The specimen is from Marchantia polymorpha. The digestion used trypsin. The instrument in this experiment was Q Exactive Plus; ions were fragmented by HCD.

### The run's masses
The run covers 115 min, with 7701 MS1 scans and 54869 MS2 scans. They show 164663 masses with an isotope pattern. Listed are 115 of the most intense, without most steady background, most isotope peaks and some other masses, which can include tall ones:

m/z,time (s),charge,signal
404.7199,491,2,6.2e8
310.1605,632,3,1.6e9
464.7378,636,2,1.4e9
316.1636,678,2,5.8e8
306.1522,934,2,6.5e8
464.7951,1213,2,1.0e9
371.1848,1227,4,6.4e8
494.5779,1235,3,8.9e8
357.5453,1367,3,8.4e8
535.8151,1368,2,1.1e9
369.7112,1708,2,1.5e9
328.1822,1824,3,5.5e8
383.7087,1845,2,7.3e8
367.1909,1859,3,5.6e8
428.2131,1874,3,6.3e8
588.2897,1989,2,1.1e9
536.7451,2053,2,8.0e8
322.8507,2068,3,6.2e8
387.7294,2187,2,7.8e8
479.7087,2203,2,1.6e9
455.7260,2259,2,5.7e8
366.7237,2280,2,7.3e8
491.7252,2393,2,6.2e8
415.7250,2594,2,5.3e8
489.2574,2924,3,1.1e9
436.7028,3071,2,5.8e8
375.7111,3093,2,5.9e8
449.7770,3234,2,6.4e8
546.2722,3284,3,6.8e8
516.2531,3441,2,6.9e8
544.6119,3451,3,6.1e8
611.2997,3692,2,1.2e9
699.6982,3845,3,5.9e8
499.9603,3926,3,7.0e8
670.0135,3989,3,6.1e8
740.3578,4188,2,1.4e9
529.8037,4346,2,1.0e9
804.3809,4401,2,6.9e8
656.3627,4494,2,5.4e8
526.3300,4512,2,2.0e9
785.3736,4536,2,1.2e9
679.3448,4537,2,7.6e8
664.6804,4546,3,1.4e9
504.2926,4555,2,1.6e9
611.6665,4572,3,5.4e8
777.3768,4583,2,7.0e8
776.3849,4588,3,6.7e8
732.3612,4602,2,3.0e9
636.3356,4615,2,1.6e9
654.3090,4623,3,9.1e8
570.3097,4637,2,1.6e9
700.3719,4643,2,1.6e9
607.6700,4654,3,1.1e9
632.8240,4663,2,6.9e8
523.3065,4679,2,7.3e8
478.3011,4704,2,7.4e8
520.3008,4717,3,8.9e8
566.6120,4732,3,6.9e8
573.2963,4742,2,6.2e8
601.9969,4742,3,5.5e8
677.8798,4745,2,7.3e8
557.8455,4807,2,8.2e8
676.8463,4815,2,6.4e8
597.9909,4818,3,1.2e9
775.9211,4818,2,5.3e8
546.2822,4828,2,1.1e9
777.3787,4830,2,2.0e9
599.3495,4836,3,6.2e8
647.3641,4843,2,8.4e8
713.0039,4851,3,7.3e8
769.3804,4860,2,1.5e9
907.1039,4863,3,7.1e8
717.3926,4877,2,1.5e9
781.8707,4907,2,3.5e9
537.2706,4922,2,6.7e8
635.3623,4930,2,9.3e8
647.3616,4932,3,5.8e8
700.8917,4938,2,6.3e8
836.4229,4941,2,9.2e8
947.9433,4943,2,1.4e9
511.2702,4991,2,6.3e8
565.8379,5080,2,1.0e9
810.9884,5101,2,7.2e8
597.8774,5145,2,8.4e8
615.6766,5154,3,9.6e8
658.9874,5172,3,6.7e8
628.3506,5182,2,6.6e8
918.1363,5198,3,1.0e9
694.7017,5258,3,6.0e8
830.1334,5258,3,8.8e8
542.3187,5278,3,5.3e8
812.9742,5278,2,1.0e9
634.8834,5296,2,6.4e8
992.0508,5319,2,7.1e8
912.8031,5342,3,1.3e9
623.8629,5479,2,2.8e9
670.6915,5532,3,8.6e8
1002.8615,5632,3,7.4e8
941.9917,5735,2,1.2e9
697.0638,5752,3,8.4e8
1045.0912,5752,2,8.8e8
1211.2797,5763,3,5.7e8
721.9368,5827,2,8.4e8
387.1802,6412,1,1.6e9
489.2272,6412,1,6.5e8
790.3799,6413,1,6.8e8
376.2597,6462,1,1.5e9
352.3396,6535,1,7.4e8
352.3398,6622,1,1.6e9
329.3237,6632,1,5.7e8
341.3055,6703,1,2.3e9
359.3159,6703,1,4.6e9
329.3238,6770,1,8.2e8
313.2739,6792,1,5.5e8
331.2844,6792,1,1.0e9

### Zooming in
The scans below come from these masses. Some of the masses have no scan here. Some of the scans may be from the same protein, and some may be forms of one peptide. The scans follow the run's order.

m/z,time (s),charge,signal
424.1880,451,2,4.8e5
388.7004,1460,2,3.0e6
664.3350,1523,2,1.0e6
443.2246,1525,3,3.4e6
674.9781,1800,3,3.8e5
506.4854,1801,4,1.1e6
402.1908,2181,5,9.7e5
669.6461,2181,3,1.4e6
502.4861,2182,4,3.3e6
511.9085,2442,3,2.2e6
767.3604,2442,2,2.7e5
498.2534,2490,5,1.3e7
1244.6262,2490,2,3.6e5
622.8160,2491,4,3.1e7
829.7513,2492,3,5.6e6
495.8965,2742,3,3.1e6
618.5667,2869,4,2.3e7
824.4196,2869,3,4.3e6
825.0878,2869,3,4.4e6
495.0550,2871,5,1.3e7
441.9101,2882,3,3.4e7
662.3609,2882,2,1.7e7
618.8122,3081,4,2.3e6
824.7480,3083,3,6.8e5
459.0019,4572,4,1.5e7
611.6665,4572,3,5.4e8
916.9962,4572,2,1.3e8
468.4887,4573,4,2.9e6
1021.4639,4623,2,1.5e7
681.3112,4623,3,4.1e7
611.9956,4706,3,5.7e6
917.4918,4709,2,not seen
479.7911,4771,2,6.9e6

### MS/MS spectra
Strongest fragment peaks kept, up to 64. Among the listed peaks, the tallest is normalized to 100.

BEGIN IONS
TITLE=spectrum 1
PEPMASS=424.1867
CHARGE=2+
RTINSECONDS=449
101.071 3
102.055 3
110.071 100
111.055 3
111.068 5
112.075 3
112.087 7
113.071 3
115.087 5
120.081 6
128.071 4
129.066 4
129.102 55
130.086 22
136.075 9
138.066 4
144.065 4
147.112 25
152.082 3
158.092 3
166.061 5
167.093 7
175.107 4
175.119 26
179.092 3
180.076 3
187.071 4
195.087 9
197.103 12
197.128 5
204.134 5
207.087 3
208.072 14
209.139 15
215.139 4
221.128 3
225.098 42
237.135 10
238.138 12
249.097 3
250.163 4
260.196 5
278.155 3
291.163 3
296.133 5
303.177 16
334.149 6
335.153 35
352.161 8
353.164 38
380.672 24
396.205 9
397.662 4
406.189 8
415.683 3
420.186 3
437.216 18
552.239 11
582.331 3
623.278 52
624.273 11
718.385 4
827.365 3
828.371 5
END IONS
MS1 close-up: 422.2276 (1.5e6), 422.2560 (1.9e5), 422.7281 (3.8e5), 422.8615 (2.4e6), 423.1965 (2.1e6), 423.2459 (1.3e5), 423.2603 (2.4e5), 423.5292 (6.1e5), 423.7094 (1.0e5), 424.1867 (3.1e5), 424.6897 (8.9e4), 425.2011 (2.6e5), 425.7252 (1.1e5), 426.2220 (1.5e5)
Assignment: SHADFDR [very high, 99%]
Peaks accounted for:
m/z 110.071: imm(H)
m/z 112.087: imm(R-NH3)
m/z 120.081: imm(F)
m/z 158.092: y1-NH3
m/z 175.119: y1
m/z 187.071: internal AD
m/z 197.103: a2
m/z 207.087: b2-H2O
m/z 225.098: b2
m/z 296.133: b3
m/z 380.672: y6 2+
m/z 420.186: y3-NH3
m/z 437.216: y3
m/z 552.239: y4
m/z 623.278: y5

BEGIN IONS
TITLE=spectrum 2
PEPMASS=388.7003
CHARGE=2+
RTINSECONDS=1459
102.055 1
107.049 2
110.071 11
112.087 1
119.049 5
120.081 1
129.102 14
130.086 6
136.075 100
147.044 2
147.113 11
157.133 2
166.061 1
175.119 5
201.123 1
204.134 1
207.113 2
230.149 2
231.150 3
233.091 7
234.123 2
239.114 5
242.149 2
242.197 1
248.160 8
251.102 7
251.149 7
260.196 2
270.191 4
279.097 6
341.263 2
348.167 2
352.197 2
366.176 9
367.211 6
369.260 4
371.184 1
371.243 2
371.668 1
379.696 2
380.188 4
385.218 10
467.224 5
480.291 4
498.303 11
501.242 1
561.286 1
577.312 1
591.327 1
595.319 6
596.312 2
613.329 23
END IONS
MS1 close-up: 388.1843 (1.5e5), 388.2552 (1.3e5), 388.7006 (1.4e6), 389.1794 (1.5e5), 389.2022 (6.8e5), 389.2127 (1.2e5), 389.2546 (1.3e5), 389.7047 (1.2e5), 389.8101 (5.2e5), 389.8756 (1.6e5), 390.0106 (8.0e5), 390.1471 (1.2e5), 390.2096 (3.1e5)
Assignment: not identified

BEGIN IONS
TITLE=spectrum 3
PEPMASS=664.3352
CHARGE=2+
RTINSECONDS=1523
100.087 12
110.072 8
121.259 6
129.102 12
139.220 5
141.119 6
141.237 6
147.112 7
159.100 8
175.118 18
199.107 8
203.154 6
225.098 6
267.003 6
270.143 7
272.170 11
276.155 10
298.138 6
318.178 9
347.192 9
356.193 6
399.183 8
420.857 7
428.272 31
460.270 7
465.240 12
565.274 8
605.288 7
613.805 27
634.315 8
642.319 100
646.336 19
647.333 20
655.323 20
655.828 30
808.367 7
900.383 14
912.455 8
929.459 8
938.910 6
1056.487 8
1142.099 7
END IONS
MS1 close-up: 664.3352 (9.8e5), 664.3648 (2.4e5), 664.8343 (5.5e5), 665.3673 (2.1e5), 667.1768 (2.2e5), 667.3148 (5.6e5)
Assignment: TPAESGELDRPR [very high, 99%]
Peaks accounted for:
m/z 175.118: y1
m/z 199.107: b2
m/z 270.143: b3
m/z 272.170: y2
m/z 298.138: internal PAE
m/z 399.183: b4
m/z 428.272: y3
m/z 465.240: y8 2+
m/z 565.274: y10 2+
m/z 605.288: y11-NH3 2+
m/z 613.805: y11 2+
m/z 655.323: prec-H2O 2+
m/z 655.828: prec-H2O 2+ iso1
m/z 900.383: b9
m/z 912.455: y8-NH3
m/z 1056.487: b10

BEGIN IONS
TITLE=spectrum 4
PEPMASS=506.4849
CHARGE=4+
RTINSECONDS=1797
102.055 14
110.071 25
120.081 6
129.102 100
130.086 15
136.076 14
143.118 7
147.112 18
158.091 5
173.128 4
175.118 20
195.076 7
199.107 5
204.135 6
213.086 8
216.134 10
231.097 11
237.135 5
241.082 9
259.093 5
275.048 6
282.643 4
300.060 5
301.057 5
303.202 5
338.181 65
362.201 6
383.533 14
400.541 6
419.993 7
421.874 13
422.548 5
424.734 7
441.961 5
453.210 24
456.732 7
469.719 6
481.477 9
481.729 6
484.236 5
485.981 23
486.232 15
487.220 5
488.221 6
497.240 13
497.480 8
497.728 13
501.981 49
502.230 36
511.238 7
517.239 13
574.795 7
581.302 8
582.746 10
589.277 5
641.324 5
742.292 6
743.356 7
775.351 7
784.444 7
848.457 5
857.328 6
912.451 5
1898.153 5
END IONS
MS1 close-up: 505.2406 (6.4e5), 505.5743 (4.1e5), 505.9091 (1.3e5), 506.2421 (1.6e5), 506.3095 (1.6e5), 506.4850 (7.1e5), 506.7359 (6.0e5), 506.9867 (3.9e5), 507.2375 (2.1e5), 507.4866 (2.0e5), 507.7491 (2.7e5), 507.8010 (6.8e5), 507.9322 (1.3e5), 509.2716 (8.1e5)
Assignment: EESKGNDDHVAM[Oxidation]IKDYR [very high, 99%]
Peaks accounted for:
m/z 102.055: a1
m/z 110.071: imm(H)
m/z 136.076: imm(Y)
m/z 158.091: y1-NH3
m/z 175.118: y1
m/z 216.134: internal SK
m/z 231.097: a2
m/z 237.135: internal HV
m/z 241.082: b2-H2O
m/z 259.093: b2
m/z 282.643: y4-NH3 2+
m/z 338.181: y2
m/z 383.533: y9 3+
m/z 421.874: y10 3+
m/z 424.734: y7-CH4SO 2+
m/z 441.961: y15 4+
m/z 453.210: y3
m/z 456.732: y7 2+
m/z 501.981: prec-H2O 4+
m/z 502.230: prec-NH3 4+
m/z 517.239: y13 3+
m/z 574.795: y9 2+
m/z 581.302: y4
m/z 582.746: b11-H2O 2+
m/z 742.292: b7-H2O
m/z 743.356: y13-CH4SO 2+
m/z 775.351: y13 2+
m/z 848.457: y7-CH4SO
m/z 857.328: b8-H2O
m/z 912.451: y7

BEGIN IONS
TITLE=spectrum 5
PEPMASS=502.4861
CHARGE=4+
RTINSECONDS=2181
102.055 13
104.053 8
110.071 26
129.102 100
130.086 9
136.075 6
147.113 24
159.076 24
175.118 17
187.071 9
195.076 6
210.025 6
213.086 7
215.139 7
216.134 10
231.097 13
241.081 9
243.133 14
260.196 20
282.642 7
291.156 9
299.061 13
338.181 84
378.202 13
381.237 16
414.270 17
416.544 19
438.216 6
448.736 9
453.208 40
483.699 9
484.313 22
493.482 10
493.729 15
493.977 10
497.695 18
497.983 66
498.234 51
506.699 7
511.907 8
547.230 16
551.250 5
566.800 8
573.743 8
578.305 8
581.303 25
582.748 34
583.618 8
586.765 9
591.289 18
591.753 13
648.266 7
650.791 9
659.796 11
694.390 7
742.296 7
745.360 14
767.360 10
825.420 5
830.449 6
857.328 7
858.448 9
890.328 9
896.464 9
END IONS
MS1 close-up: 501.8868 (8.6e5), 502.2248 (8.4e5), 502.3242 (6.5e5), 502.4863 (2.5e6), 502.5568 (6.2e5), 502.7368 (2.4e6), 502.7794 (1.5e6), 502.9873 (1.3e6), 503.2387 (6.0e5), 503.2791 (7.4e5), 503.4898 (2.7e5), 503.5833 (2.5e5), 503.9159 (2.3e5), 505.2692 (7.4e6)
Relative to scan 4, this peptide measures about 16.00 Da lighter. Recurring here: that scan's y1, y2, y3 and y4. Shifted by that mass, divided by the ion's charge: scan 4's y7 to 896.464, y7 2+ to 448.736, y9 2+ to 566.800, y9 3+ to 378.202, y10 3+ to 416.544.
Assignment: EESKGNDDHVAMIKDYR [very high, 99%]
Peaks accounted for:
m/z 102.055: a1
m/z 104.053: imm(M)
m/z 110.071: imm(H)
m/z 136.075: imm(Y)
m/z 175.118: y1
m/z 216.134: internal SK
m/z 231.097: a2
m/z 241.081: b2-H2O
m/z 282.642: y4-NH3 2+
m/z 291.156: y4 2+
m/z 338.181: y2
m/z 378.202: y9 3+
m/z 416.544: y10 3+
m/z 448.736: y7 2+
m/z 453.208: y3
m/z 497.695: b9-H2O 2+
m/z 497.983: prec-H2O 4+
m/z 498.234: prec-NH3 4+
m/z 506.699: b9 2+
m/z 511.907: y13 3+
m/z 547.230: b10-H2O 2+
m/z 566.800: y9 2+
m/z 581.303: y4
m/z 582.748: b11-H2O 2+
m/z 583.618: y15 3+
m/z 591.753: b11 2+
m/z 648.266: b12-H2O 2+
m/z 694.390: y5
m/z 742.296: b7-H2O
m/z 767.360: y13 2+
m/z 825.420: y6
m/z 857.328: b8-H2O
m/z 896.464: y7
Likely co-fragmented peptide: RGDYVPGLK/2 at m/z 502.78, with y1 147.113, y2 260.196, y4 414.270, b5 591.289, b7 745.360, b8 858.448

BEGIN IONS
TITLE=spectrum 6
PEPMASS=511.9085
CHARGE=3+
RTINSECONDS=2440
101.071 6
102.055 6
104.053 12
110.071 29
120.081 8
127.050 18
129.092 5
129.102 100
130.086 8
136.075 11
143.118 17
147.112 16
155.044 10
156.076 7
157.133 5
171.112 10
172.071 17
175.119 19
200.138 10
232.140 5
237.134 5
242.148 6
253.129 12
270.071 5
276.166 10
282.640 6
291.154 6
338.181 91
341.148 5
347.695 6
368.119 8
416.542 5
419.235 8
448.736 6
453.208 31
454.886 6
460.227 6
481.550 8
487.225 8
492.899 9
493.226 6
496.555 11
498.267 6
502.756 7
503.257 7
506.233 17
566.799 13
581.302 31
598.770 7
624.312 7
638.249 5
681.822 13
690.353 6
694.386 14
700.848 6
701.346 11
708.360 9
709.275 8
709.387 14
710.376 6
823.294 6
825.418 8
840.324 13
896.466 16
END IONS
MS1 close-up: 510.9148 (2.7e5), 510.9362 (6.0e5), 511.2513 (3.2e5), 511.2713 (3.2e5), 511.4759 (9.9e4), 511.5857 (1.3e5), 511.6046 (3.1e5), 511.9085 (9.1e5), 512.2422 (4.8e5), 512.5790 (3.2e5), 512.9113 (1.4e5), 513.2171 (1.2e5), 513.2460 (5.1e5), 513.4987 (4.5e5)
Compared with scan 5, this peptide measures about 473.21 Da lighter. Recurring here: scan 5's y4, y4 2+, y5, y6, y7, y7 2+, y9 2+ and y10 3+.
Assignment: GNDDHVAMIKDYR [very high, 99%]
Peaks accounted for:
m/z 104.053: imm(M)
m/z 110.071: imm(H)
m/z 136.075: imm(Y)
m/z 143.118: internal VA-CO
m/z 155.044: b2-NH3
m/z 171.112: internal VA
m/z 172.071: b2
m/z 175.119: y1
m/z 237.134: internal HV
m/z 270.071: b3-NH3
m/z 282.640: y4-NH3 2+
m/z 291.154: y4 2+
m/z 338.181: y2
m/z 347.695: y5 2+
m/z 368.119: internal DDH
m/z 416.542: y10 3+
m/z 448.736: y7 2+
m/z 453.208: y3
m/z 454.886: y11 3+
m/z 492.899: y12 3+
m/z 498.267: y8 2+
m/z 506.233: prec-NH3 3+
m/z 566.799: y9 2+
m/z 581.302: y4
m/z 598.770: b11 2+
m/z 624.312: y10 2+
m/z 638.249: b6
m/z 681.822: y11 2+
m/z 694.386: y5
m/z 823.294: b8-NH3
m/z 825.418: y6
m/z 840.324: b8
m/z 896.466: y7

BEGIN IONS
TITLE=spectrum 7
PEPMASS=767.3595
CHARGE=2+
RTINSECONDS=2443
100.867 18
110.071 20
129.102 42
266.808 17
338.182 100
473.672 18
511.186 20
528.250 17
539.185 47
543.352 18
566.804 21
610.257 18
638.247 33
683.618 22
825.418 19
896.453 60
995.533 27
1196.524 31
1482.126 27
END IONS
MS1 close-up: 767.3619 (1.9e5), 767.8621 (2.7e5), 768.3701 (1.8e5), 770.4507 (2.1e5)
The same neutral mass as scan 6, at another charge and at about the same time. Shared peaks include that scan's b6, y2, y6, y7 and y9 2+.
Assignment: GNDDHVAMIKDYR [high, 90%]
Peaks accounted for:
m/z 110.071: imm(H)
m/z 338.182: y2
m/z 511.186: a5
m/z 539.185: b5
m/z 566.804: y9 2+
m/z 610.257: a6
m/z 638.247: b6
m/z 825.418: y6
m/z 896.453: y7
m/z 995.533: y8
m/z 1196.524: b11

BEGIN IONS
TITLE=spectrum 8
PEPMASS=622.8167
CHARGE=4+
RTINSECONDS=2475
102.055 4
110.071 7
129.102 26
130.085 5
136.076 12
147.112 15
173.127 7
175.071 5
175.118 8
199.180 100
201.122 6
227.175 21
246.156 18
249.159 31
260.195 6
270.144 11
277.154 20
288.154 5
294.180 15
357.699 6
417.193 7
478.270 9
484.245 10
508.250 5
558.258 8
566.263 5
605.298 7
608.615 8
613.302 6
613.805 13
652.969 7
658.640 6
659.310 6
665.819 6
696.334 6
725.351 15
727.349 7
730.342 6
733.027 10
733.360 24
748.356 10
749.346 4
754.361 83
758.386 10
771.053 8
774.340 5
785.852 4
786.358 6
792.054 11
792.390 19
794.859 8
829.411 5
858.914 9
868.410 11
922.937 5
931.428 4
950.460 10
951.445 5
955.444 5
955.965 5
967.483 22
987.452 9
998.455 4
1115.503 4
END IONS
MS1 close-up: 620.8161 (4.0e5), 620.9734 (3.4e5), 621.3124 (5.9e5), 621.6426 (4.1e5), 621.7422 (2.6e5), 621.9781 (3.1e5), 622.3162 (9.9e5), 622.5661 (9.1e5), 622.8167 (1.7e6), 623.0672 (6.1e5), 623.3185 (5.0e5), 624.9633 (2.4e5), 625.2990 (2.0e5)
Assignment: IISSIEQKEESKGNDDHVAM[Oxidation]IK isolated at M+1 [very high, 98%]
Peaks accounted for:
m/z 102.055: imm(E)
m/z 110.071: imm(H)
m/z 129.102: y1-H2O
m/z 130.085: y1-NH3
m/z 147.112: y1
m/z 173.127: internal IS-CO
m/z 175.071: internal SS
m/z 199.180: a2
m/z 201.122: internal IS
m/z 227.175: b2
m/z 260.195: y2
m/z 270.144: internal ISS-H2O
m/z 288.154: internal ISS
m/z 357.699: y6 2+
m/z 417.193: internal SSIE
m/z 478.270: y4
m/z 558.258: y10 2+
m/z 613.302: y11-H2O 2+
m/z 613.805: b11-H2O 2+
m/z 658.640: y17 3+
m/z 665.819: y12 2+
m/z 696.334: y18 3+
m/z 725.351: y19 3+
m/z 730.342: y13 2+
m/z 754.361: y20 3+
m/z 785.852: y14-H2O 2+
m/z 786.358: y14-NH3 2+
m/z 792.054: y21 3+
m/z 792.390: y21 3+ iso1
m/z 794.859: y14 2+
m/z 829.411: y7
m/z 858.914: y15 2+
m/z 922.937: y16 2+
m/z 955.965: b17 2+
m/z 987.452: y17 2+
m/z 1115.503: y10

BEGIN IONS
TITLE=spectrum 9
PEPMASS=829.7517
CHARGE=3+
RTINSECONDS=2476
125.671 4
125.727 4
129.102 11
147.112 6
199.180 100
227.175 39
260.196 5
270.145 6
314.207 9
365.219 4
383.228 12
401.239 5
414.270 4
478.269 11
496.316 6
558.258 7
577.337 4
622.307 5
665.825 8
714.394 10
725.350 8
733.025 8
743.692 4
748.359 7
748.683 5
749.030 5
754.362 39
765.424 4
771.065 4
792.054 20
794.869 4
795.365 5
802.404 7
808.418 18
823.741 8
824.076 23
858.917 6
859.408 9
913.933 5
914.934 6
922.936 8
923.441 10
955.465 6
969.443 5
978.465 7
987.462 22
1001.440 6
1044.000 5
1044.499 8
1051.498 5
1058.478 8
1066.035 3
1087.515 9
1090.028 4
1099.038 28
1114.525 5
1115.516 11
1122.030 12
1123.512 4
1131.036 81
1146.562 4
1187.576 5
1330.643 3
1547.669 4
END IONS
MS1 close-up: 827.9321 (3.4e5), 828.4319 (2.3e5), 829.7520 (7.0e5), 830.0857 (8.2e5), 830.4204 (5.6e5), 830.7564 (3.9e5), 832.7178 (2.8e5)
Assignment: IISSIEQKEESKGNDDHVAM[Oxidation]IK [very high, 99%]
Peaks accounted for:
m/z 129.102: y1-H2O
m/z 147.112: y1
m/z 199.180: a2
m/z 227.175: b2
m/z 260.196: y2
m/z 314.207: b3
m/z 383.228: b4-H2O
m/z 401.239: b4
m/z 414.270: y4-CH4SO
m/z 478.269: y4
m/z 496.316: b5-H2O
m/z 558.258: y10 2+
m/z 577.337: y5
m/z 622.307: y11 2+
m/z 665.825: y12 2+
m/z 714.394: y6
m/z 725.350: y19 3+
m/z 754.362: y20 3+
m/z 765.424: y7-CH4SO
m/z 792.054: y21 3+
m/z 794.869: y14 2+
m/z 795.365: y14 2+ iso1
m/z 808.418: prec-CH4SO 3+
m/z 823.741: prec-H2O 3+
m/z 824.076: prec-NH3 3+
m/z 858.917: y15 2+
m/z 913.933: y16-H2O 2+
m/z 922.936: y16 2+
m/z 923.441: y16 2+ iso1
m/z 955.465: y17-CH4SO 2+
m/z 978.465: y17-H2O 2+
m/z 987.462: y17 2+
m/z 1044.000: y18 2+
m/z 1044.499: y18 2+ iso1
m/z 1058.478: y9
m/z 1087.515: y19 2+
m/z 1099.038: y20-CH4SO 2+
m/z 1114.525: b20 2+
m/z 1115.516: y10
m/z 1122.030: y20-H2O 2+
m/z 1131.036: y20 2+
m/z 1187.576: y21 2+
m/z 1330.643: y12

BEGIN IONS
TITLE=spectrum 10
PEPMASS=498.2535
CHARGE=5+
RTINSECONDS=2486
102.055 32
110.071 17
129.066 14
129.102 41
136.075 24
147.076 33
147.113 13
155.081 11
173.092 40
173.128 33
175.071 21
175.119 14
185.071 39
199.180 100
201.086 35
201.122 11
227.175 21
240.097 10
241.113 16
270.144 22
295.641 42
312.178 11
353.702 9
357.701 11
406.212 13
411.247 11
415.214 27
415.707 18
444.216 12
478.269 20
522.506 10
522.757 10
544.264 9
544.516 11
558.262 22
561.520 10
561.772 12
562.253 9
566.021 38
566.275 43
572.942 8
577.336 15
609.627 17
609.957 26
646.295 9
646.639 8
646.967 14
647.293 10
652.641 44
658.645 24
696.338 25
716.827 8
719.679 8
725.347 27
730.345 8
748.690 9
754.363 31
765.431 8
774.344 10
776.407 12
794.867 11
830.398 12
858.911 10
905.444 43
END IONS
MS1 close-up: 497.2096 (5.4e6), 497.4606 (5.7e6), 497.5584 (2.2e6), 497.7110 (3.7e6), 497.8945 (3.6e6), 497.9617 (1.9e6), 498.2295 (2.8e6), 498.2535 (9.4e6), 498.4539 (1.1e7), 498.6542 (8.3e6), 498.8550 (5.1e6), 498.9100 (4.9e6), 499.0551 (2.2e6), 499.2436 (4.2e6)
The same neutral mass as scan 9, at another charge and at about the same time. Recurring here: scan 9's y1, y4, y5, y10 2+, y14 2+, y15 2+, y19 3+ and y20 3+.
Assignment: IISSIEQKEESKGNDDHVAM[Oxidation]IK [very high, 99%]
Peaks accounted for:
m/z 102.055: imm(E)
m/z 110.071: imm(H)
m/z 129.102: y1-H2O
m/z 147.113: y1
m/z 199.180: a2
m/z 227.175: b2
m/z 357.701: y6 2+
m/z 406.212: y7-H2O 2+
m/z 415.214: y7 2+
m/z 444.216: y12 3+
m/z 478.269: y4
m/z 558.262: y10 2+
m/z 572.942: y15 3+
m/z 577.336: y5
m/z 658.645: y17 3+
m/z 696.338: y18 3+
m/z 725.347: y19 3+
m/z 730.345: y13 2+
m/z 754.363: y20 3+
m/z 794.867: y14 2+
m/z 858.911: y15 2+

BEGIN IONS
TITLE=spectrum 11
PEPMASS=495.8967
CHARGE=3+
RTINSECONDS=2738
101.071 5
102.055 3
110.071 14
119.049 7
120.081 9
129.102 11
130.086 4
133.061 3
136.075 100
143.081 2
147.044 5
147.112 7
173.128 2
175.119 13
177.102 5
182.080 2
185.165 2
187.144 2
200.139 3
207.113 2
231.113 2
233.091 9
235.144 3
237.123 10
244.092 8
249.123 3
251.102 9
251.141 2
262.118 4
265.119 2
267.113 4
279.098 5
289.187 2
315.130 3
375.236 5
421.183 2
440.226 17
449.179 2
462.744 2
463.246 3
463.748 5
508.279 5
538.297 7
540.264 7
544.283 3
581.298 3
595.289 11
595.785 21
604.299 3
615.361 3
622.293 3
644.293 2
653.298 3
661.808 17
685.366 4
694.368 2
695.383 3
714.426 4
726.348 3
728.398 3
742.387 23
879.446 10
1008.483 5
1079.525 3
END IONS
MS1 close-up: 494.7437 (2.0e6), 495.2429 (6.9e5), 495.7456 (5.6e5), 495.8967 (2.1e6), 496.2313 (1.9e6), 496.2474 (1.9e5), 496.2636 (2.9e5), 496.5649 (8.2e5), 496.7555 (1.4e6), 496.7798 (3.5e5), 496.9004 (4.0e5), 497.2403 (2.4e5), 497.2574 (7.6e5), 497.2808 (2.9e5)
Assignment: YDQAEHGFYTVR [very high, 99%]
Peaks accounted for:
m/z 101.071: imm(Q)
m/z 102.055: imm(E)
m/z 110.071: imm(H)
m/z 120.081: imm(F)
m/z 136.075: imm(Y)
m/z 175.119: y1
m/z 237.123: internal YT-CO
m/z 244.092: internal DQ
m/z 251.102: a2
m/z 265.119: internal YT
m/z 279.098: b2
m/z 315.130: internal DQA
m/z 375.236: y3
m/z 440.226: y7 2+
m/z 538.297: y4
m/z 540.264: y9 2+
m/z 595.289: y10-H2O 2+
m/z 595.785: y10-NH3 2+
m/z 604.299: y10 2+
m/z 653.298: y11-NH3 2+
m/z 661.808: y11 2+
m/z 685.366: y5
m/z 742.387: y6
m/z 879.446: y7
m/z 1008.483: y8
m/z 1079.525: y9

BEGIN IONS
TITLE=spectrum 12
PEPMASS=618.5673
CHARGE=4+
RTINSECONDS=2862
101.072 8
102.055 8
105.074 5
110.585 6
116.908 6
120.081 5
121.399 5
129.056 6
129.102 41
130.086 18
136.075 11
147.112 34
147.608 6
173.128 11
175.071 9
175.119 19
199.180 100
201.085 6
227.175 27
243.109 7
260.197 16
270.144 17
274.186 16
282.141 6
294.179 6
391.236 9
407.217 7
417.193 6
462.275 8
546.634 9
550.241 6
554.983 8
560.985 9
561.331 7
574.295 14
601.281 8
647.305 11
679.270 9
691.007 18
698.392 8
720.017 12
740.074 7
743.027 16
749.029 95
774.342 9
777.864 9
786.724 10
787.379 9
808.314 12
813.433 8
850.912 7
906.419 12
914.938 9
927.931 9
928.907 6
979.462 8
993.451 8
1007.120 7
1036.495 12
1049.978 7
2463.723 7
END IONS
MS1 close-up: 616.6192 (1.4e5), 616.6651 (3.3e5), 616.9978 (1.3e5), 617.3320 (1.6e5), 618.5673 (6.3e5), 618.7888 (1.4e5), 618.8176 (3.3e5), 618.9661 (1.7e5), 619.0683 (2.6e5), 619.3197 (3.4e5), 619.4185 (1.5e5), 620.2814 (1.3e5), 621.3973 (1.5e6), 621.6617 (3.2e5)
Relative to scan 10, this peptide measures about 15.99 Da lighter. Shared peaks include that scan's b2 and y1. Shifted by that mass, divided by the ion's charge: scan 10's y4 to 462.275, y7 2+ to 407.217, y15 2+ to 850.912, y18 3+ to 691.007, y19 3+ to 720.017.
Assignment: IISSIEQKEESKGNDDHVAMIK [very high, 99%]
Peaks accounted for:
m/z 101.072: imm(Q)
m/z 102.055: imm(E)
m/z 129.102: y1-H2O
m/z 130.086: y1-NH3
m/z 147.112: y1
m/z 175.071: internal SS
m/z 199.180: a2
m/z 227.175: b2
m/z 260.197: y2
m/z 391.236: y3
m/z 407.217: y7 2+
m/z 417.193: internal SSIE
m/z 462.275: y4
m/z 691.007: y18 3+
m/z 720.017: y19 3+
m/z 749.029: y20 3+
m/z 777.864: y14-H2O 2+
m/z 786.724: y21 3+
m/z 813.433: y7
m/z 850.912: y15 2+
m/z 914.938: y16 2+
m/z 979.462: y17 2+

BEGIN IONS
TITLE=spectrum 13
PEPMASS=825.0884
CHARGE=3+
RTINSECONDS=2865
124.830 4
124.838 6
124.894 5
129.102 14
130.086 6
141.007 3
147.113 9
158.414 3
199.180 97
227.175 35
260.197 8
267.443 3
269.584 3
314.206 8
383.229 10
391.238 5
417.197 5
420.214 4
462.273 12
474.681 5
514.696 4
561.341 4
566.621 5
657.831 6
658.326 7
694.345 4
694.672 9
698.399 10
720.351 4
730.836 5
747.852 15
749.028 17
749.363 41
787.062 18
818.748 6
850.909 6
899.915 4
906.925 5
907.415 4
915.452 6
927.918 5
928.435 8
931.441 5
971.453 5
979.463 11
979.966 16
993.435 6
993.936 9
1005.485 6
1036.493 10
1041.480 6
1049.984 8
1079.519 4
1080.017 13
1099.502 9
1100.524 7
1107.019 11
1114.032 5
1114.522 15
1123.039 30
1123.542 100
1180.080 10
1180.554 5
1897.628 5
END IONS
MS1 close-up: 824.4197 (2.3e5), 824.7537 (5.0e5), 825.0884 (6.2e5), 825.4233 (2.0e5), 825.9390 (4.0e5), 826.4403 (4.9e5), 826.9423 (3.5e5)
Assignment: IISSIEQKEESKGNDDHVAMIK isolated at M+2 [high, 90%] or IISSIEQ[Deamidated]KEESKGNDDHVAMIK isolated at M+1 [very low, 5%]
Fragments explained for the first candidate:
m/z 129.102: y1-H2O
m/z 130.086: y1-NH3
m/z 147.113: y1
m/z 199.180: a2
m/z 227.175: b2
m/z 260.197: y2
m/z 314.206: b3
m/z 383.229: b4-H2O
m/z 391.238: y3
m/z 417.197: internal SSIE
m/z 462.273: y4
m/z 561.341: y5
m/z 657.831: y12 2+
m/z 698.399: y6
m/z 749.028: y20 3+
m/z 749.363: y20 3+ iso1
m/z 818.748: prec-NH3 3+
m/z 850.909: y15 2+
m/z 979.463: y17 2+
m/z 979.966: y17 2+ iso1
m/z 1005.485: b18 2+
m/z 1079.519: y19 2+
m/z 1080.017: y19 2+ iso1
m/z 1099.502: y10
m/z 1114.032: y20-H2O 2+
m/z 1114.522: y20-NH3 2+
m/z 1123.039: y20 2+
m/z 1123.542: y20 2+ iso1

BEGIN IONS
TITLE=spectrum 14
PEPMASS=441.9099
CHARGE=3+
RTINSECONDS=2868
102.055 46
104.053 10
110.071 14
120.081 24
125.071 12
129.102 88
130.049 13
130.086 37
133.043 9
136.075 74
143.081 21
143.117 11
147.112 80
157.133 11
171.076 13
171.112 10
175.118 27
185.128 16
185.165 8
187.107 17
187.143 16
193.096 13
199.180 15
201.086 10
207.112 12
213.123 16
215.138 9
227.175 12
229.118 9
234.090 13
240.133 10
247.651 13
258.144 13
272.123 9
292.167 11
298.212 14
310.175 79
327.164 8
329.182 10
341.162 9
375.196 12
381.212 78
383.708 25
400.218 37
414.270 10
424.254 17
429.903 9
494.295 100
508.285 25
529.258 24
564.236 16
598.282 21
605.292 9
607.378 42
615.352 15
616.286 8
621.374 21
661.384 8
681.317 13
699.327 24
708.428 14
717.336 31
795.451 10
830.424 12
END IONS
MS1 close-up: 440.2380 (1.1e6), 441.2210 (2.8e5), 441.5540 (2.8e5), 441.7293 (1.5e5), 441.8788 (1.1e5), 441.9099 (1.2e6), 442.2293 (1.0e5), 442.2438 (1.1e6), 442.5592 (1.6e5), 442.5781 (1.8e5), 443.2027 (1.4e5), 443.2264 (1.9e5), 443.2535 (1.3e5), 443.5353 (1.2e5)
Assignment: KEAAESTLLAYK [very high, 99%]
Peaks accounted for:
m/z 102.055: imm(E)
m/z 129.102: y1-H2O
m/z 130.086: y1-NH3
m/z 136.075: imm(Y)
m/z 143.081: internal AA
m/z 147.112: y1
m/z 157.133: internal LA-CO
m/z 185.128: internal LA
m/z 187.143: internal TL-CO
m/z 199.180: internal LL-CO
m/z 201.086: internal EA
m/z 215.138: internal TL
m/z 227.175: internal LL
m/z 240.133: b2-H2O
m/z 247.651: y4 2+
m/z 258.144: b2
m/z 272.123: internal EAA
m/z 292.167: y2-H2O
m/z 298.212: internal LLA
m/z 310.175: y2
m/z 329.182: b3
m/z 381.212: y3
m/z 400.218: b4
m/z 494.295: y4
m/z 529.258: b5
m/z 598.282: b6-H2O
m/z 607.378: y5
m/z 616.286: b6
m/z 699.327: b7-H2O
m/z 708.428: y6
m/z 717.336: b7
m/z 795.451: y7
m/z 830.424: b8

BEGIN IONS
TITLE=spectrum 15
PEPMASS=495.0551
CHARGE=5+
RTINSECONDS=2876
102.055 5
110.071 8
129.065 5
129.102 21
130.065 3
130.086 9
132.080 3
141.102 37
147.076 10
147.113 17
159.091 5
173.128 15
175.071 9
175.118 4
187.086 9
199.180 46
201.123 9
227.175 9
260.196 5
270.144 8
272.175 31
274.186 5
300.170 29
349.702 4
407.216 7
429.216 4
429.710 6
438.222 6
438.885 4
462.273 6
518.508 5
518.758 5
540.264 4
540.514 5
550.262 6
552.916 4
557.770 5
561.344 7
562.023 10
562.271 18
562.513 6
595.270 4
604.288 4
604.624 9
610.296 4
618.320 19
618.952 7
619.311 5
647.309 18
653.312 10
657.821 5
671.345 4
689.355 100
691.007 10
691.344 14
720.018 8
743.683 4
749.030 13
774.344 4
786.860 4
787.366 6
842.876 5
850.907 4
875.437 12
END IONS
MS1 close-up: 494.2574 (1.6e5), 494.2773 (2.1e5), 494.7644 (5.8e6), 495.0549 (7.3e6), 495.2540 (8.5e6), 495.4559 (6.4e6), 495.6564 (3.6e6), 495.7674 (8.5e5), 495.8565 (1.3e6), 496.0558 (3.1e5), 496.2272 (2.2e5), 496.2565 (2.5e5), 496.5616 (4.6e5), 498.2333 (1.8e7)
Same neutral mass as scan 12, in a different charge state and at about the same time. Recurring here: scan 12's y1, y2, y4, y7 2+, y15 2+, y18 3+, y19 3+ and y20 3+.
Assignment: IISSIEQKEESKGNDDHVAMIK [very high, 99%]
Peaks accounted for:
m/z 102.055: imm(E)
m/z 110.071: imm(H)
m/z 129.102: y1-H2O
m/z 130.086: y1-NH3
m/z 147.113: y1
m/z 199.180: a2
m/z 227.175: b2
m/z 260.196: y2
m/z 349.702: y6 2+
m/z 407.216: y7 2+
m/z 438.885: y12 3+
m/z 462.273: y4
m/z 550.262: y10 2+
m/z 561.344: y5
m/z 610.296: y16 3+
m/z 653.312: y17 3+
m/z 657.821: y12 2+
m/z 691.007: y18 3+
m/z 691.344: y18 3+ iso1
m/z 720.018: y19 3+
m/z 749.030: y20 3+
m/z 786.860: y14 2+
m/z 787.366: y14 2+ iso1
m/z 850.907: y15 2+

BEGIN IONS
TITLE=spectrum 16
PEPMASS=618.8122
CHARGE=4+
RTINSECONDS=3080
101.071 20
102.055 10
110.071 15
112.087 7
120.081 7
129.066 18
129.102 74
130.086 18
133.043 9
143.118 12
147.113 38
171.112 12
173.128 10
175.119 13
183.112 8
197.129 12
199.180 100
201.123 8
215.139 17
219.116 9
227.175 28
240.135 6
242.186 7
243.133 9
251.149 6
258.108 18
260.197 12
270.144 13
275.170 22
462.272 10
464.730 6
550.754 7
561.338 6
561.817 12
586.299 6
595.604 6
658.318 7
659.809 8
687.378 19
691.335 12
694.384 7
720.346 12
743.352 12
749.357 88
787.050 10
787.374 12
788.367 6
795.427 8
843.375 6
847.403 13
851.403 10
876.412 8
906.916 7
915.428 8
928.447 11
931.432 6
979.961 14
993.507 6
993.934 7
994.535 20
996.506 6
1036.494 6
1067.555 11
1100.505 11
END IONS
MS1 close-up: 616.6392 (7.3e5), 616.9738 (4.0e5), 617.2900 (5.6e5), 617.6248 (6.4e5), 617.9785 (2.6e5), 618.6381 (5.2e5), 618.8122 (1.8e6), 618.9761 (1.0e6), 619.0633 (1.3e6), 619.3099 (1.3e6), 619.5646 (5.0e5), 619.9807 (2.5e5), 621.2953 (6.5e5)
Compared with scan 12, the neutral mass is about 0.98 Da heavier. Recurring here: that scan's b2, y1, y2 and y4. Shifted by that mass, divided by the ion's charge: that scan's y15 2+ to 851.403, y16 2+ to 915.428, y17 2+ to 979.961, y18 3+ to 691.335, y19 3+ to 720.346.
Assignment: IISSIEQKEESKGN[Deamidated]DDHVAMIK [very high, 98%]
Peaks accounted for:
m/z 101.071: imm(Q)
m/z 102.055: imm(E)
m/z 110.071: imm(H)
m/z 129.102: y1-H2O
m/z 130.086: y1-NH3
m/z 143.118: internal VA-CO
m/z 147.113: y1
m/z 171.112: internal VA
m/z 173.128: internal IS-CO
m/z 183.112: internal IS-H2O
m/z 199.180: a2
m/z 201.123: internal IS
m/z 215.139: internal IE-CO
m/z 227.175: b2
m/z 242.186: y2-H2O
m/z 243.133: internal IE
m/z 258.108: internal EQ
m/z 260.197: y2
m/z 462.272: y4
m/z 464.730: y8 2+
m/z 550.754: y10 2+
m/z 561.338: y5
m/z 658.318: y12 2+
m/z 691.335: y18 3+
m/z 720.346: y19 3+
m/z 749.357: y20 3+
m/z 787.050: y21 3+
m/z 851.403: y15 2+
m/z 906.916: y16-NH3 2+
m/z 915.428: y16 2+
m/z 928.447: y8
m/z 979.961: y17 2+
m/z 1036.494: y18 2+
m/z 1100.505: y10

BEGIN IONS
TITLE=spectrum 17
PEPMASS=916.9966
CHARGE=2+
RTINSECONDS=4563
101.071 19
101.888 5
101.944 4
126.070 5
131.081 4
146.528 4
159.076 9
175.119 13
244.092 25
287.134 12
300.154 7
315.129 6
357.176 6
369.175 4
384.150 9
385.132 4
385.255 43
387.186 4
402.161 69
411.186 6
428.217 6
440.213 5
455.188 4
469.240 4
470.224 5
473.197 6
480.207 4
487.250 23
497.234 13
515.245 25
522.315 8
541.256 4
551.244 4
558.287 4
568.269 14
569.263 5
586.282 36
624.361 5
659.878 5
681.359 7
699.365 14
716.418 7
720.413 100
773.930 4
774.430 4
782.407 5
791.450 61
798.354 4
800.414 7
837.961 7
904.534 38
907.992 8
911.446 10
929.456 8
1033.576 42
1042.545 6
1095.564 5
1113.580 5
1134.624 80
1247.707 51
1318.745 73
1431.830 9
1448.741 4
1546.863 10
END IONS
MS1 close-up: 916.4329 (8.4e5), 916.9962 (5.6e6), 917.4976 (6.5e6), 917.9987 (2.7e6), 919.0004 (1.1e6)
Assignment: SAQDIALTELAPTHPIR [very high, 99%]
Peaks accounted for:
m/z 101.071: imm(Q)
m/z 131.081: a2
m/z 159.076: b2
m/z 175.119: y1
m/z 244.092: internal QD
m/z 287.134: b3
m/z 300.154: internal DIA
m/z 315.129: internal AQD
m/z 357.176: internal QDI
m/z 384.150: b4-H2O
m/z 385.132: b4-NH3
m/z 385.255: y3
m/z 402.161: b4
m/z 487.250: a5
m/z 497.234: b5-H2O
m/z 515.245: b5
m/z 522.315: y4
m/z 558.287: a6
m/z 568.269: b6-H2O
m/z 586.282: b6
m/z 624.361: y11 2+
m/z 659.878: y12 2+
m/z 681.359: b7-H2O
m/z 699.365: b7
m/z 716.418: y13 2+
m/z 720.413: y6
m/z 773.930: y14 2+
m/z 774.430: y7-NH3
m/z 782.407: b8-H2O
m/z 791.450: y7
m/z 800.414: b8
m/z 837.961: y15 2+
m/z 904.534: y8
m/z 907.992: prec-H2O 2+
m/z 911.446: b9-H2O
m/z 929.456: b9
m/z 1033.576: y9
m/z 1042.545: b10
m/z 1095.564: b11-H2O
m/z 1113.580: b11
m/z 1134.624: y10
m/z 1247.707: y11
m/z 1318.745: y12
m/z 1431.830: y13
m/z 1448.741: b14
m/z 1546.863: y14

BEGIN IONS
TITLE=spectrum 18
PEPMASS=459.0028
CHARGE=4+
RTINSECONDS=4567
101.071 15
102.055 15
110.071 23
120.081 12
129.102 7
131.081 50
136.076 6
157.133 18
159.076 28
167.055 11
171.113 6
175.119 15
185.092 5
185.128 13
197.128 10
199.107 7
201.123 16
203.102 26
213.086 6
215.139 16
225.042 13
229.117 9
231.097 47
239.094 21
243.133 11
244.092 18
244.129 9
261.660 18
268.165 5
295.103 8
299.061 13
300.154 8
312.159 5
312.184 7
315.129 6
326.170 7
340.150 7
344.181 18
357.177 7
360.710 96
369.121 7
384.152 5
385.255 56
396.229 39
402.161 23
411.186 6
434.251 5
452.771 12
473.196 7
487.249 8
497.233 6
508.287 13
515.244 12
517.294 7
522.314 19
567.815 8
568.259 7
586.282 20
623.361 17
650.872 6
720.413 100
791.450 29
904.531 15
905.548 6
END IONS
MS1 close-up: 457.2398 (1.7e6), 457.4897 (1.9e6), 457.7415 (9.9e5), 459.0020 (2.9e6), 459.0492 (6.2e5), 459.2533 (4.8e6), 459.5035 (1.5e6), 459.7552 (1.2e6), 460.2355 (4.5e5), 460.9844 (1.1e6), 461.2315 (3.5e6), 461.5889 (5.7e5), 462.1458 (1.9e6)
Same neutral mass as scan 17, in a different charge state and at about the same time. The peaks in common include that scan's b5, b6, y1, y3, y4, y6, y7 and y8.
Assignment: SAQDIALTELAPTHPIR [very high, 99%]
Peaks accounted for:
m/z 101.071: imm(Q)
m/z 102.055: imm(E)
m/z 110.071: imm(H)
m/z 131.081: a2
m/z 157.133: internal IA-CO
m/z 159.076: b2
m/z 171.113: internal PT-CO
m/z 175.119: y1
m/z 185.128: internal IA
m/z 197.128: internal LT-H2O
m/z 199.107: internal PT
m/z 201.123: internal DI-CO
m/z 203.102: internal TE-CO
m/z 213.086: internal TE-H2O
m/z 215.139: internal LT
m/z 229.117: internal DI
m/z 231.097: internal TE
m/z 243.133: internal EL
m/z 244.092: internal QD
m/z 261.660: y4 2+
m/z 300.154: internal DIA
m/z 312.184: y5 2+
m/z 315.129: internal AQD
m/z 326.170: internal LTE-H2O
m/z 344.181: internal LTE
m/z 357.177: internal QDI
m/z 360.710: y6 2+
m/z 384.152: b4-H2O
m/z 385.255: y3
m/z 396.229: y7 2+
m/z 402.161: b4
m/z 452.771: y8 2+
m/z 487.249: a5
m/z 497.233: b5-H2O
m/z 508.287: y9-H2O 2+
m/z 515.244: b5
m/z 517.294: y9 2+
m/z 522.314: y4
m/z 567.815: y10 2+
m/z 586.282: b6
m/z 623.361: y5
m/z 650.872: y12-H2O 2+
m/z 720.413: y6
m/z 791.450: y7
m/z 904.531: y8

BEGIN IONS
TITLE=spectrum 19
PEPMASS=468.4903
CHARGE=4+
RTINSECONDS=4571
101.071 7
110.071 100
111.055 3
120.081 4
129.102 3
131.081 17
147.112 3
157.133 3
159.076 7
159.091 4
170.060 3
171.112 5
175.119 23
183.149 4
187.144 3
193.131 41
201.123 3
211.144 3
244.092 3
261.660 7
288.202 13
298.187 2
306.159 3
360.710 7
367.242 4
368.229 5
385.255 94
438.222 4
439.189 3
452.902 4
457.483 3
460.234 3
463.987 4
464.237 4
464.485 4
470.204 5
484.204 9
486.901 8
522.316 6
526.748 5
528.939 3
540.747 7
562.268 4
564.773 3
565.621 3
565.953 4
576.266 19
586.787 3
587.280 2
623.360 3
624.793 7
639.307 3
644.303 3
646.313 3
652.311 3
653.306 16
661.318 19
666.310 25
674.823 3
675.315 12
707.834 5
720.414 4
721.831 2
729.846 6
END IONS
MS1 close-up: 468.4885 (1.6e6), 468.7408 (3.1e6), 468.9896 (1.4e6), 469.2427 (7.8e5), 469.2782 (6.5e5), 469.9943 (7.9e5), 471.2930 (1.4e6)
Relative to scan 18, this peptide measures about 37.95 Da heavier. The peaks in common include that scan's b2, y1, y3, y4, y4 2+, y5, y6 and y6 2+. Moved by the same mass, divided by the ion's charge: that scan's y10 2+ to 586.787.
Assignment: SAQDIALTELAPTHPIR with a potassium ion in place of a proton (+37.956 Da); the site is not settled [high, 90%]
Peaks accounted for:
m/z 101.071: imm(Q)
m/z 110.071: imm(H)
m/z 131.081: a2
m/z 159.076: b2
m/z 175.119: y1
m/z 183.149: internal PI-CO
m/z 193.131: y3 2+
m/z 211.144: internal PI
m/z 244.092: internal QD
m/z 261.660: y4 2+
m/z 288.202: y2
m/z 360.710: y6 2+
m/z 367.242: y3-H2O
m/z 368.229: y3-NH3
m/z 385.255: y3
m/z 452.902: y12 3+
m/z 463.987: prec-H2O 4+
m/z 464.237: prec-NH3 4+
m/z 464.485: prec-NH3 4+ iso1
m/z 522.316: y4
m/z 528.939: y14 3+
m/z 586.787: y10 2+
m/z 623.360: y5
m/z 720.414: y6

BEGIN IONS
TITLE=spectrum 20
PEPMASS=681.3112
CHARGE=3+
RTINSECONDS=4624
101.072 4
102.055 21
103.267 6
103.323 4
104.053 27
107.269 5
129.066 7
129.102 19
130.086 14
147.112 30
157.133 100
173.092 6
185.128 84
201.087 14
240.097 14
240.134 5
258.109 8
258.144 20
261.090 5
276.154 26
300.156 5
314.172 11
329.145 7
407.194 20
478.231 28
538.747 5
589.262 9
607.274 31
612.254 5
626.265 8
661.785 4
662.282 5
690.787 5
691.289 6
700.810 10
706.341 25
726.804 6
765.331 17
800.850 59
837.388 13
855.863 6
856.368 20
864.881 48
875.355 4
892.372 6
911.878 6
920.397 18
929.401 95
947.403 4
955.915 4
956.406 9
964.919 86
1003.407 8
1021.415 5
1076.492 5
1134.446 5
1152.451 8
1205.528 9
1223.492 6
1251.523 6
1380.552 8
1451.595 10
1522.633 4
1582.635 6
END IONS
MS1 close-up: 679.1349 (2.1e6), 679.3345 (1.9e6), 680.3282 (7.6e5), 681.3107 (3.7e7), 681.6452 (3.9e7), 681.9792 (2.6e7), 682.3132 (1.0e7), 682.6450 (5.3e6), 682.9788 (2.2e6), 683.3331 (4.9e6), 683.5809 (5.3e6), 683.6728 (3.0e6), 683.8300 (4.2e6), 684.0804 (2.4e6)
Assignment: LAEQAERYDEMVEAMEK [very high, 99%]
Peaks accounted for:
m/z 101.072: imm(Q)
m/z 102.055: imm(E)
m/z 104.053: imm(M)
m/z 129.102: y1-H2O
m/z 130.086: y1-NH3
m/z 147.112: y1
m/z 157.133: a2
m/z 173.092: internal AE-CO
m/z 185.128: b2
m/z 201.087: internal AE
m/z 240.097: internal EQ-H2O
m/z 258.109: internal EQ
m/z 258.144: y2-H2O
m/z 261.090: internal EM
m/z 276.154: y2
m/z 300.156: internal VEA
m/z 314.172: b3
m/z 329.145: internal AEQ
m/z 407.194: y3
m/z 478.231: y4
m/z 538.747: b9 2+
m/z 589.262: y5-H2O
m/z 607.274: y5
m/z 700.810: y11 2+
m/z 706.341: y6
m/z 765.331: y12 2+
m/z 800.850: y13 2+
m/z 837.388: y7
m/z 856.368: y14-NH3 2+
m/z 864.881: y14 2+
m/z 920.397: y15-H2O 2+
m/z 929.401: y15 2+
m/z 955.915: y16-H2O 2+
m/z 956.406: y16-NH3 2+
m/z 964.919: y16 2+
m/z 1076.492: b9
m/z 1205.528: b10

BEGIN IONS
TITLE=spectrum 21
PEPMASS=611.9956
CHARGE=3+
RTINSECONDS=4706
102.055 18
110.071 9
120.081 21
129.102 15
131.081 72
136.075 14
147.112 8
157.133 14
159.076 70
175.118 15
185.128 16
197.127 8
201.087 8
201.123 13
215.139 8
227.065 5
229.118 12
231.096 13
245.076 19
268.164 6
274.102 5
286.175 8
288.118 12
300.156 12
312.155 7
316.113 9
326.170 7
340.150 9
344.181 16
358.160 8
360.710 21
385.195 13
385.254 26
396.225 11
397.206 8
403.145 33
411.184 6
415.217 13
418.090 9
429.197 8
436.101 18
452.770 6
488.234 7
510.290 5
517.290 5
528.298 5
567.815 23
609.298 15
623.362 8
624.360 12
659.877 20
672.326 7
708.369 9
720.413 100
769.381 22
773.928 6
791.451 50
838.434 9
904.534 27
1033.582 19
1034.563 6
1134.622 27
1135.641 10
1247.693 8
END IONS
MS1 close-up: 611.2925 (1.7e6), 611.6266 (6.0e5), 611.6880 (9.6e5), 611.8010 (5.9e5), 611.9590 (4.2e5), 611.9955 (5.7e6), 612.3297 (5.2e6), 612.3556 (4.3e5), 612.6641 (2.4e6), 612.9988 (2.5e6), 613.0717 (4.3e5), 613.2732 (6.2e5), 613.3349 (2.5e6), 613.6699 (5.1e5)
Compared with scan 18, the neutral mass is about 0.98 Da heavier. The peaks in common include scan 18's y6, y6 2+, y7, y7 2+, y8, y8 2+, y9 2+ and y10 2+. Shifted by that mass: scan 18's b4 to 403.145.
Assignment: SAQ[Deamidated]DIALTELAPTHPIR [very high, 99%]
Peaks accounted for:
m/z 102.055: imm(E)
m/z 110.071: imm(H)
m/z 131.081: a2
m/z 157.133: internal IA-CO
m/z 159.076: b2
m/z 175.118: y1
m/z 185.128: internal IA
m/z 197.127: internal LT-H2O
m/z 201.087: internal AQ[Deamidated]
m/z 201.123: internal DI-CO
m/z 215.139: internal LT
m/z 229.118: internal DI
m/z 231.096: internal TE
m/z 245.076: internal Q[Deamidated]D
m/z 268.164: internal ALT-H2O
m/z 286.175: internal ALT
m/z 288.118: b3
m/z 300.156: internal DIA
m/z 316.113: internal AQ[Deamidated]D
m/z 326.170: internal LTE-H2O
m/z 344.181: internal LTE
m/z 358.160: internal Q[Deamidated]DI
m/z 360.710: y6 2+
m/z 385.254: y3
m/z 396.225: y7 2+
m/z 403.145: b4
m/z 415.217: internal ALTE
m/z 429.197: internal AQ[Deamidated]DI
m/z 452.770: y8 2+
m/z 517.290: y9 2+
m/z 567.815: y10 2+
m/z 623.362: y5
m/z 624.360: y11 2+
m/z 659.877: y12 2+
m/z 720.413: y6
m/z 773.928: y14 2+
m/z 791.451: y7
m/z 904.534: y8
m/z 1033.582: y9
m/z 1134.622: y10

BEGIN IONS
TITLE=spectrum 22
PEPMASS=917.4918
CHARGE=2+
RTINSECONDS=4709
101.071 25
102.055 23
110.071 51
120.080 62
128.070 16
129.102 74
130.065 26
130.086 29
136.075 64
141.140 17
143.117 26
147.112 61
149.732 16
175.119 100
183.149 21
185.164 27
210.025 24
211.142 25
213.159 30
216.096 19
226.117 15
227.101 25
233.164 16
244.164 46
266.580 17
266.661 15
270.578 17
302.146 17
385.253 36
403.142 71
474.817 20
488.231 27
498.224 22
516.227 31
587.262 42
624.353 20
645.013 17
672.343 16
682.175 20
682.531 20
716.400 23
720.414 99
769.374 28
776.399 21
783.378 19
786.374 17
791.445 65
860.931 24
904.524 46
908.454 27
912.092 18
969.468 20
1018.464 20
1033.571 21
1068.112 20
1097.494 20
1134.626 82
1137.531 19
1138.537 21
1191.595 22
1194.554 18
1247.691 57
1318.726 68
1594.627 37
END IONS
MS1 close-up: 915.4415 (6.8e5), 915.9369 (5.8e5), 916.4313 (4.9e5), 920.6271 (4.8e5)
The same neutral mass as scan 21, in a different charge state and at about the same time. Shared peaks include that scan's y1, y3, y6, y7, y8, y9, y10 and y11 2+.
Assignment: SAQ[Deamidated]DIALTELAPTHPIR [high, 90%]
Peaks accounted for:
m/z 102.055: imm(E)
m/z 110.071: imm(H)
m/z 175.119: y1
m/z 183.149: internal PI-CO
m/z 211.142: internal PI
m/z 385.253: y3
m/z 403.142: b4
m/z 488.231: a5
m/z 498.224: b5-H2O
m/z 516.227: b5
m/z 587.262: b6
m/z 624.353: y11 2+
m/z 716.400: y13 2+
m/z 720.414: y6
m/z 783.378: b8-H2O
m/z 791.445: y7
m/z 904.524: y8
m/z 1033.571: y9
m/z 1134.626: y10
m/z 1247.691: y11
m/z 1318.726: y12

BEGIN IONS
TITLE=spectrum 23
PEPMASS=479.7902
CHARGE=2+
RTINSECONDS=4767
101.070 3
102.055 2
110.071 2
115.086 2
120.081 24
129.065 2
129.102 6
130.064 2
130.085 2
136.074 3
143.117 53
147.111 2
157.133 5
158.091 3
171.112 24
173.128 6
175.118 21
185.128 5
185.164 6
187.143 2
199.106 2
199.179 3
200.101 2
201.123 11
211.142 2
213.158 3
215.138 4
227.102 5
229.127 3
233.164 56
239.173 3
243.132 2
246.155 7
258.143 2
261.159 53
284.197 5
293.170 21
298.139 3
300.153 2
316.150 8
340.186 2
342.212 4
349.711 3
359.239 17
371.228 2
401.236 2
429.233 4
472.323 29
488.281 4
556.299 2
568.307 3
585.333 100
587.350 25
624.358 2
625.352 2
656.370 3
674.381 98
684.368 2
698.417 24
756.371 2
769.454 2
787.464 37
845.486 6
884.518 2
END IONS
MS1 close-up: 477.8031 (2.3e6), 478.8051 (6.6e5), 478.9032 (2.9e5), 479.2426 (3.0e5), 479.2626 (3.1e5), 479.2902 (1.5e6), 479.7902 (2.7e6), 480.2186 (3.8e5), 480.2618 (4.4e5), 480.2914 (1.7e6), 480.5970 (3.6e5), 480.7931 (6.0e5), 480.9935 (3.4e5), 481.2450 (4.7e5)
Assignment: LFIPEIAR [very high, 99%]
Peaks accounted for:
m/z 102.055: imm(E)
m/z 120.081: imm(F)
m/z 157.133: internal IA-CO
m/z 158.091: y1-NH3
m/z 175.118: y1
m/z 185.128: internal IA
m/z 199.106: internal PE-CO
m/z 211.142: internal IP
m/z 215.138: internal EI-CO
m/z 227.102: internal PE
m/z 229.127: y2-NH3
m/z 233.164: a2
m/z 243.132: internal EI
m/z 246.155: y2
m/z 261.159: b2
m/z 293.170: y5 2+
m/z 340.186: internal IPE
m/z 342.212: y3-NH3
m/z 349.711: y6 2+
m/z 359.239: y3
m/z 488.281: y4
m/z 568.307: y5-NH3
m/z 585.333: y5
m/z 698.417: y6
m/z 845.486: y7

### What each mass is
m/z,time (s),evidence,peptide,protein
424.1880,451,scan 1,SHADFDR,Alpha/beta hydrolase fold-3 domain-containing protein (A0A176WMT4)
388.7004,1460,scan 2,unlabelled,-
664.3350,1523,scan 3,TPAESGELDRPR,Alpha/beta hydrolase fold-3 domain-containing protein (A0A176WMT4)
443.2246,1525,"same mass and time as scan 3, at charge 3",TPAESGELDRPR,Alpha/beta hydrolase fold-3 domain-containing protein (A0A176WMT4)
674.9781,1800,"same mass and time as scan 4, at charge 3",EESKGNDDHVAM[Oxidation]IKDYR,14-3-3 domain-containing protein (A0A176VJA6)
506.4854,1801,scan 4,EESKGNDDHVAM[Oxidation]IKDYR,14-3-3 domain-containing protein (A0A176VJA6)
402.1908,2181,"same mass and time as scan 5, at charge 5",EESKGNDDHVAMIKDYR,14-3-3 domain-containing protein (A0A176VJA6)
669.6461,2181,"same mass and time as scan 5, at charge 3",EESKGNDDHVAMIKDYR,14-3-3 domain-containing protein (A0A176VJA6)
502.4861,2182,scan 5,EESKGNDDHVAMIKDYR,14-3-3 domain-containing protein (A0A176VJA6)
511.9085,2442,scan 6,GNDDHVAMIKDYR,14-3-3 domain-containing protein (A0A176VJA6)
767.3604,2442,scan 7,GNDDHVAMIKDYR,14-3-3 domain-containing protein (A0A176VJA6)
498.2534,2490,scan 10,IISSIEQKEESKGNDDHVAM[Oxidation]IK,14-3-3 domain-containing protein (A0A176VJA6)
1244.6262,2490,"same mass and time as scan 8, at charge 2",IISSIEQKEESKGNDDHVAM[Oxidation]IK isolated at M+1,14-3-3 domain-containing protein (A0A176VJA6)
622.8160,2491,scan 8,IISSIEQKEESKGNDDHVAM[Oxidation]IK isolated at M+1,14-3-3 domain-containing protein (A0A176VJA6)
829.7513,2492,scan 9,IISSIEQKEESKGNDDHVAM[Oxidation]IK,14-3-3 domain-containing protein (A0A176VJA6)
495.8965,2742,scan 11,YDQAEHGFYTVR,Alpha/beta hydrolase fold-3 domain-containing protein (A0A176WMT4)
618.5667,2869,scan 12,IISSIEQKEESKGNDDHVAMIK,14-3-3 domain-containing protein (A0A176VJA6)
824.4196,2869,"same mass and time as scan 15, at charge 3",IISSIEQKEESKGNDDHVAMIK,14-3-3 domain-containing protein (A0A176VJA6)
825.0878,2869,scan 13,IISSIEQKEESKGNDDHVAMIK isolated at M+2,14-3-3 domain-containing protein (A0A176VJA6)
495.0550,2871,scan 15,IISSIEQKEESKGNDDHVAMIK,14-3-3 domain-containing protein (A0A176VJA6)
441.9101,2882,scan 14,KEAAESTLLAYK,14-3-3 domain-containing protein (A0A176VJA6)
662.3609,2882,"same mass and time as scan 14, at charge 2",KEAAESTLLAYK,14-3-3 domain-containing protein (A0A176VJA6)
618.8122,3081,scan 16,IISSIEQKEESKGN[Deamidated]DDHVAMIK,14-3-3 domain-containing protein (A0A176VJA6)
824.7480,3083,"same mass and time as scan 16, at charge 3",IISSIEQKEESKGN[Deamidated]DDHVAMIK,14-3-3 domain-containing protein (A0A176VJA6)
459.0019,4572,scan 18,SAQDIALTELAPTHPIR,14-3-3 domain-containing protein (A0A176VJA6)
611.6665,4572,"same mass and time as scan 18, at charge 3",SAQDIALTELAPTHPIR,14-3-3 domain-containing protein (A0A176VJA6)
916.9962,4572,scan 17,SAQDIALTELAPTHPIR,14-3-3 domain-containing protein (A0A176VJA6)
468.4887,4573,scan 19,SAQDIALTELAPTHPIR + a potassium ion in place of a proton (+37.956 Da) (site open),14-3-3 domain-containing protein (A0A176VJA6)
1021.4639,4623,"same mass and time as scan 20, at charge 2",LAEQAERYDEMVEAMEK,14-3-3 domain-containing protein (A0A176VJA6)
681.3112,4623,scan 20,LAEQAERYDEMVEAMEK,14-3-3 domain-containing protein (A0A176VJA6)
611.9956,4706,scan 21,SAQ[Deamidated]DIALTELAPTHPIR,14-3-3 domain-containing protein (A0A176VJA6)
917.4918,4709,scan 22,SAQ[Deamidated]DIALTELAPTHPIR,14-3-3 domain-containing protein (A0A176VJA6)
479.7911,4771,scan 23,LFIPEIAR,Alpha/beta hydrolase fold-3 domain-containing protein (A0A176WMT4)

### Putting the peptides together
- Scans 1, 3, 11 and 23: 4 peptides of Alpha/beta hydrolase fold-3 domain-containing protein (AXG93_2139s1090, A0A176WMT4). These scans cover residues 191-198, 318-324, 370-381 and 455-466 of its 505 residues.
- Scans 4, 5, 6, 7, 8, 9, 10, 12, 13, 14, 15, 16, 17, 18, 19, 20, 21 and 22: 6 peptides of 14-3-3 domain-containing protein (AXG93_1130s1190, A0A176VJA6). These scans cover residues 17-33, 68-92 and 148-176 of its 260 residues.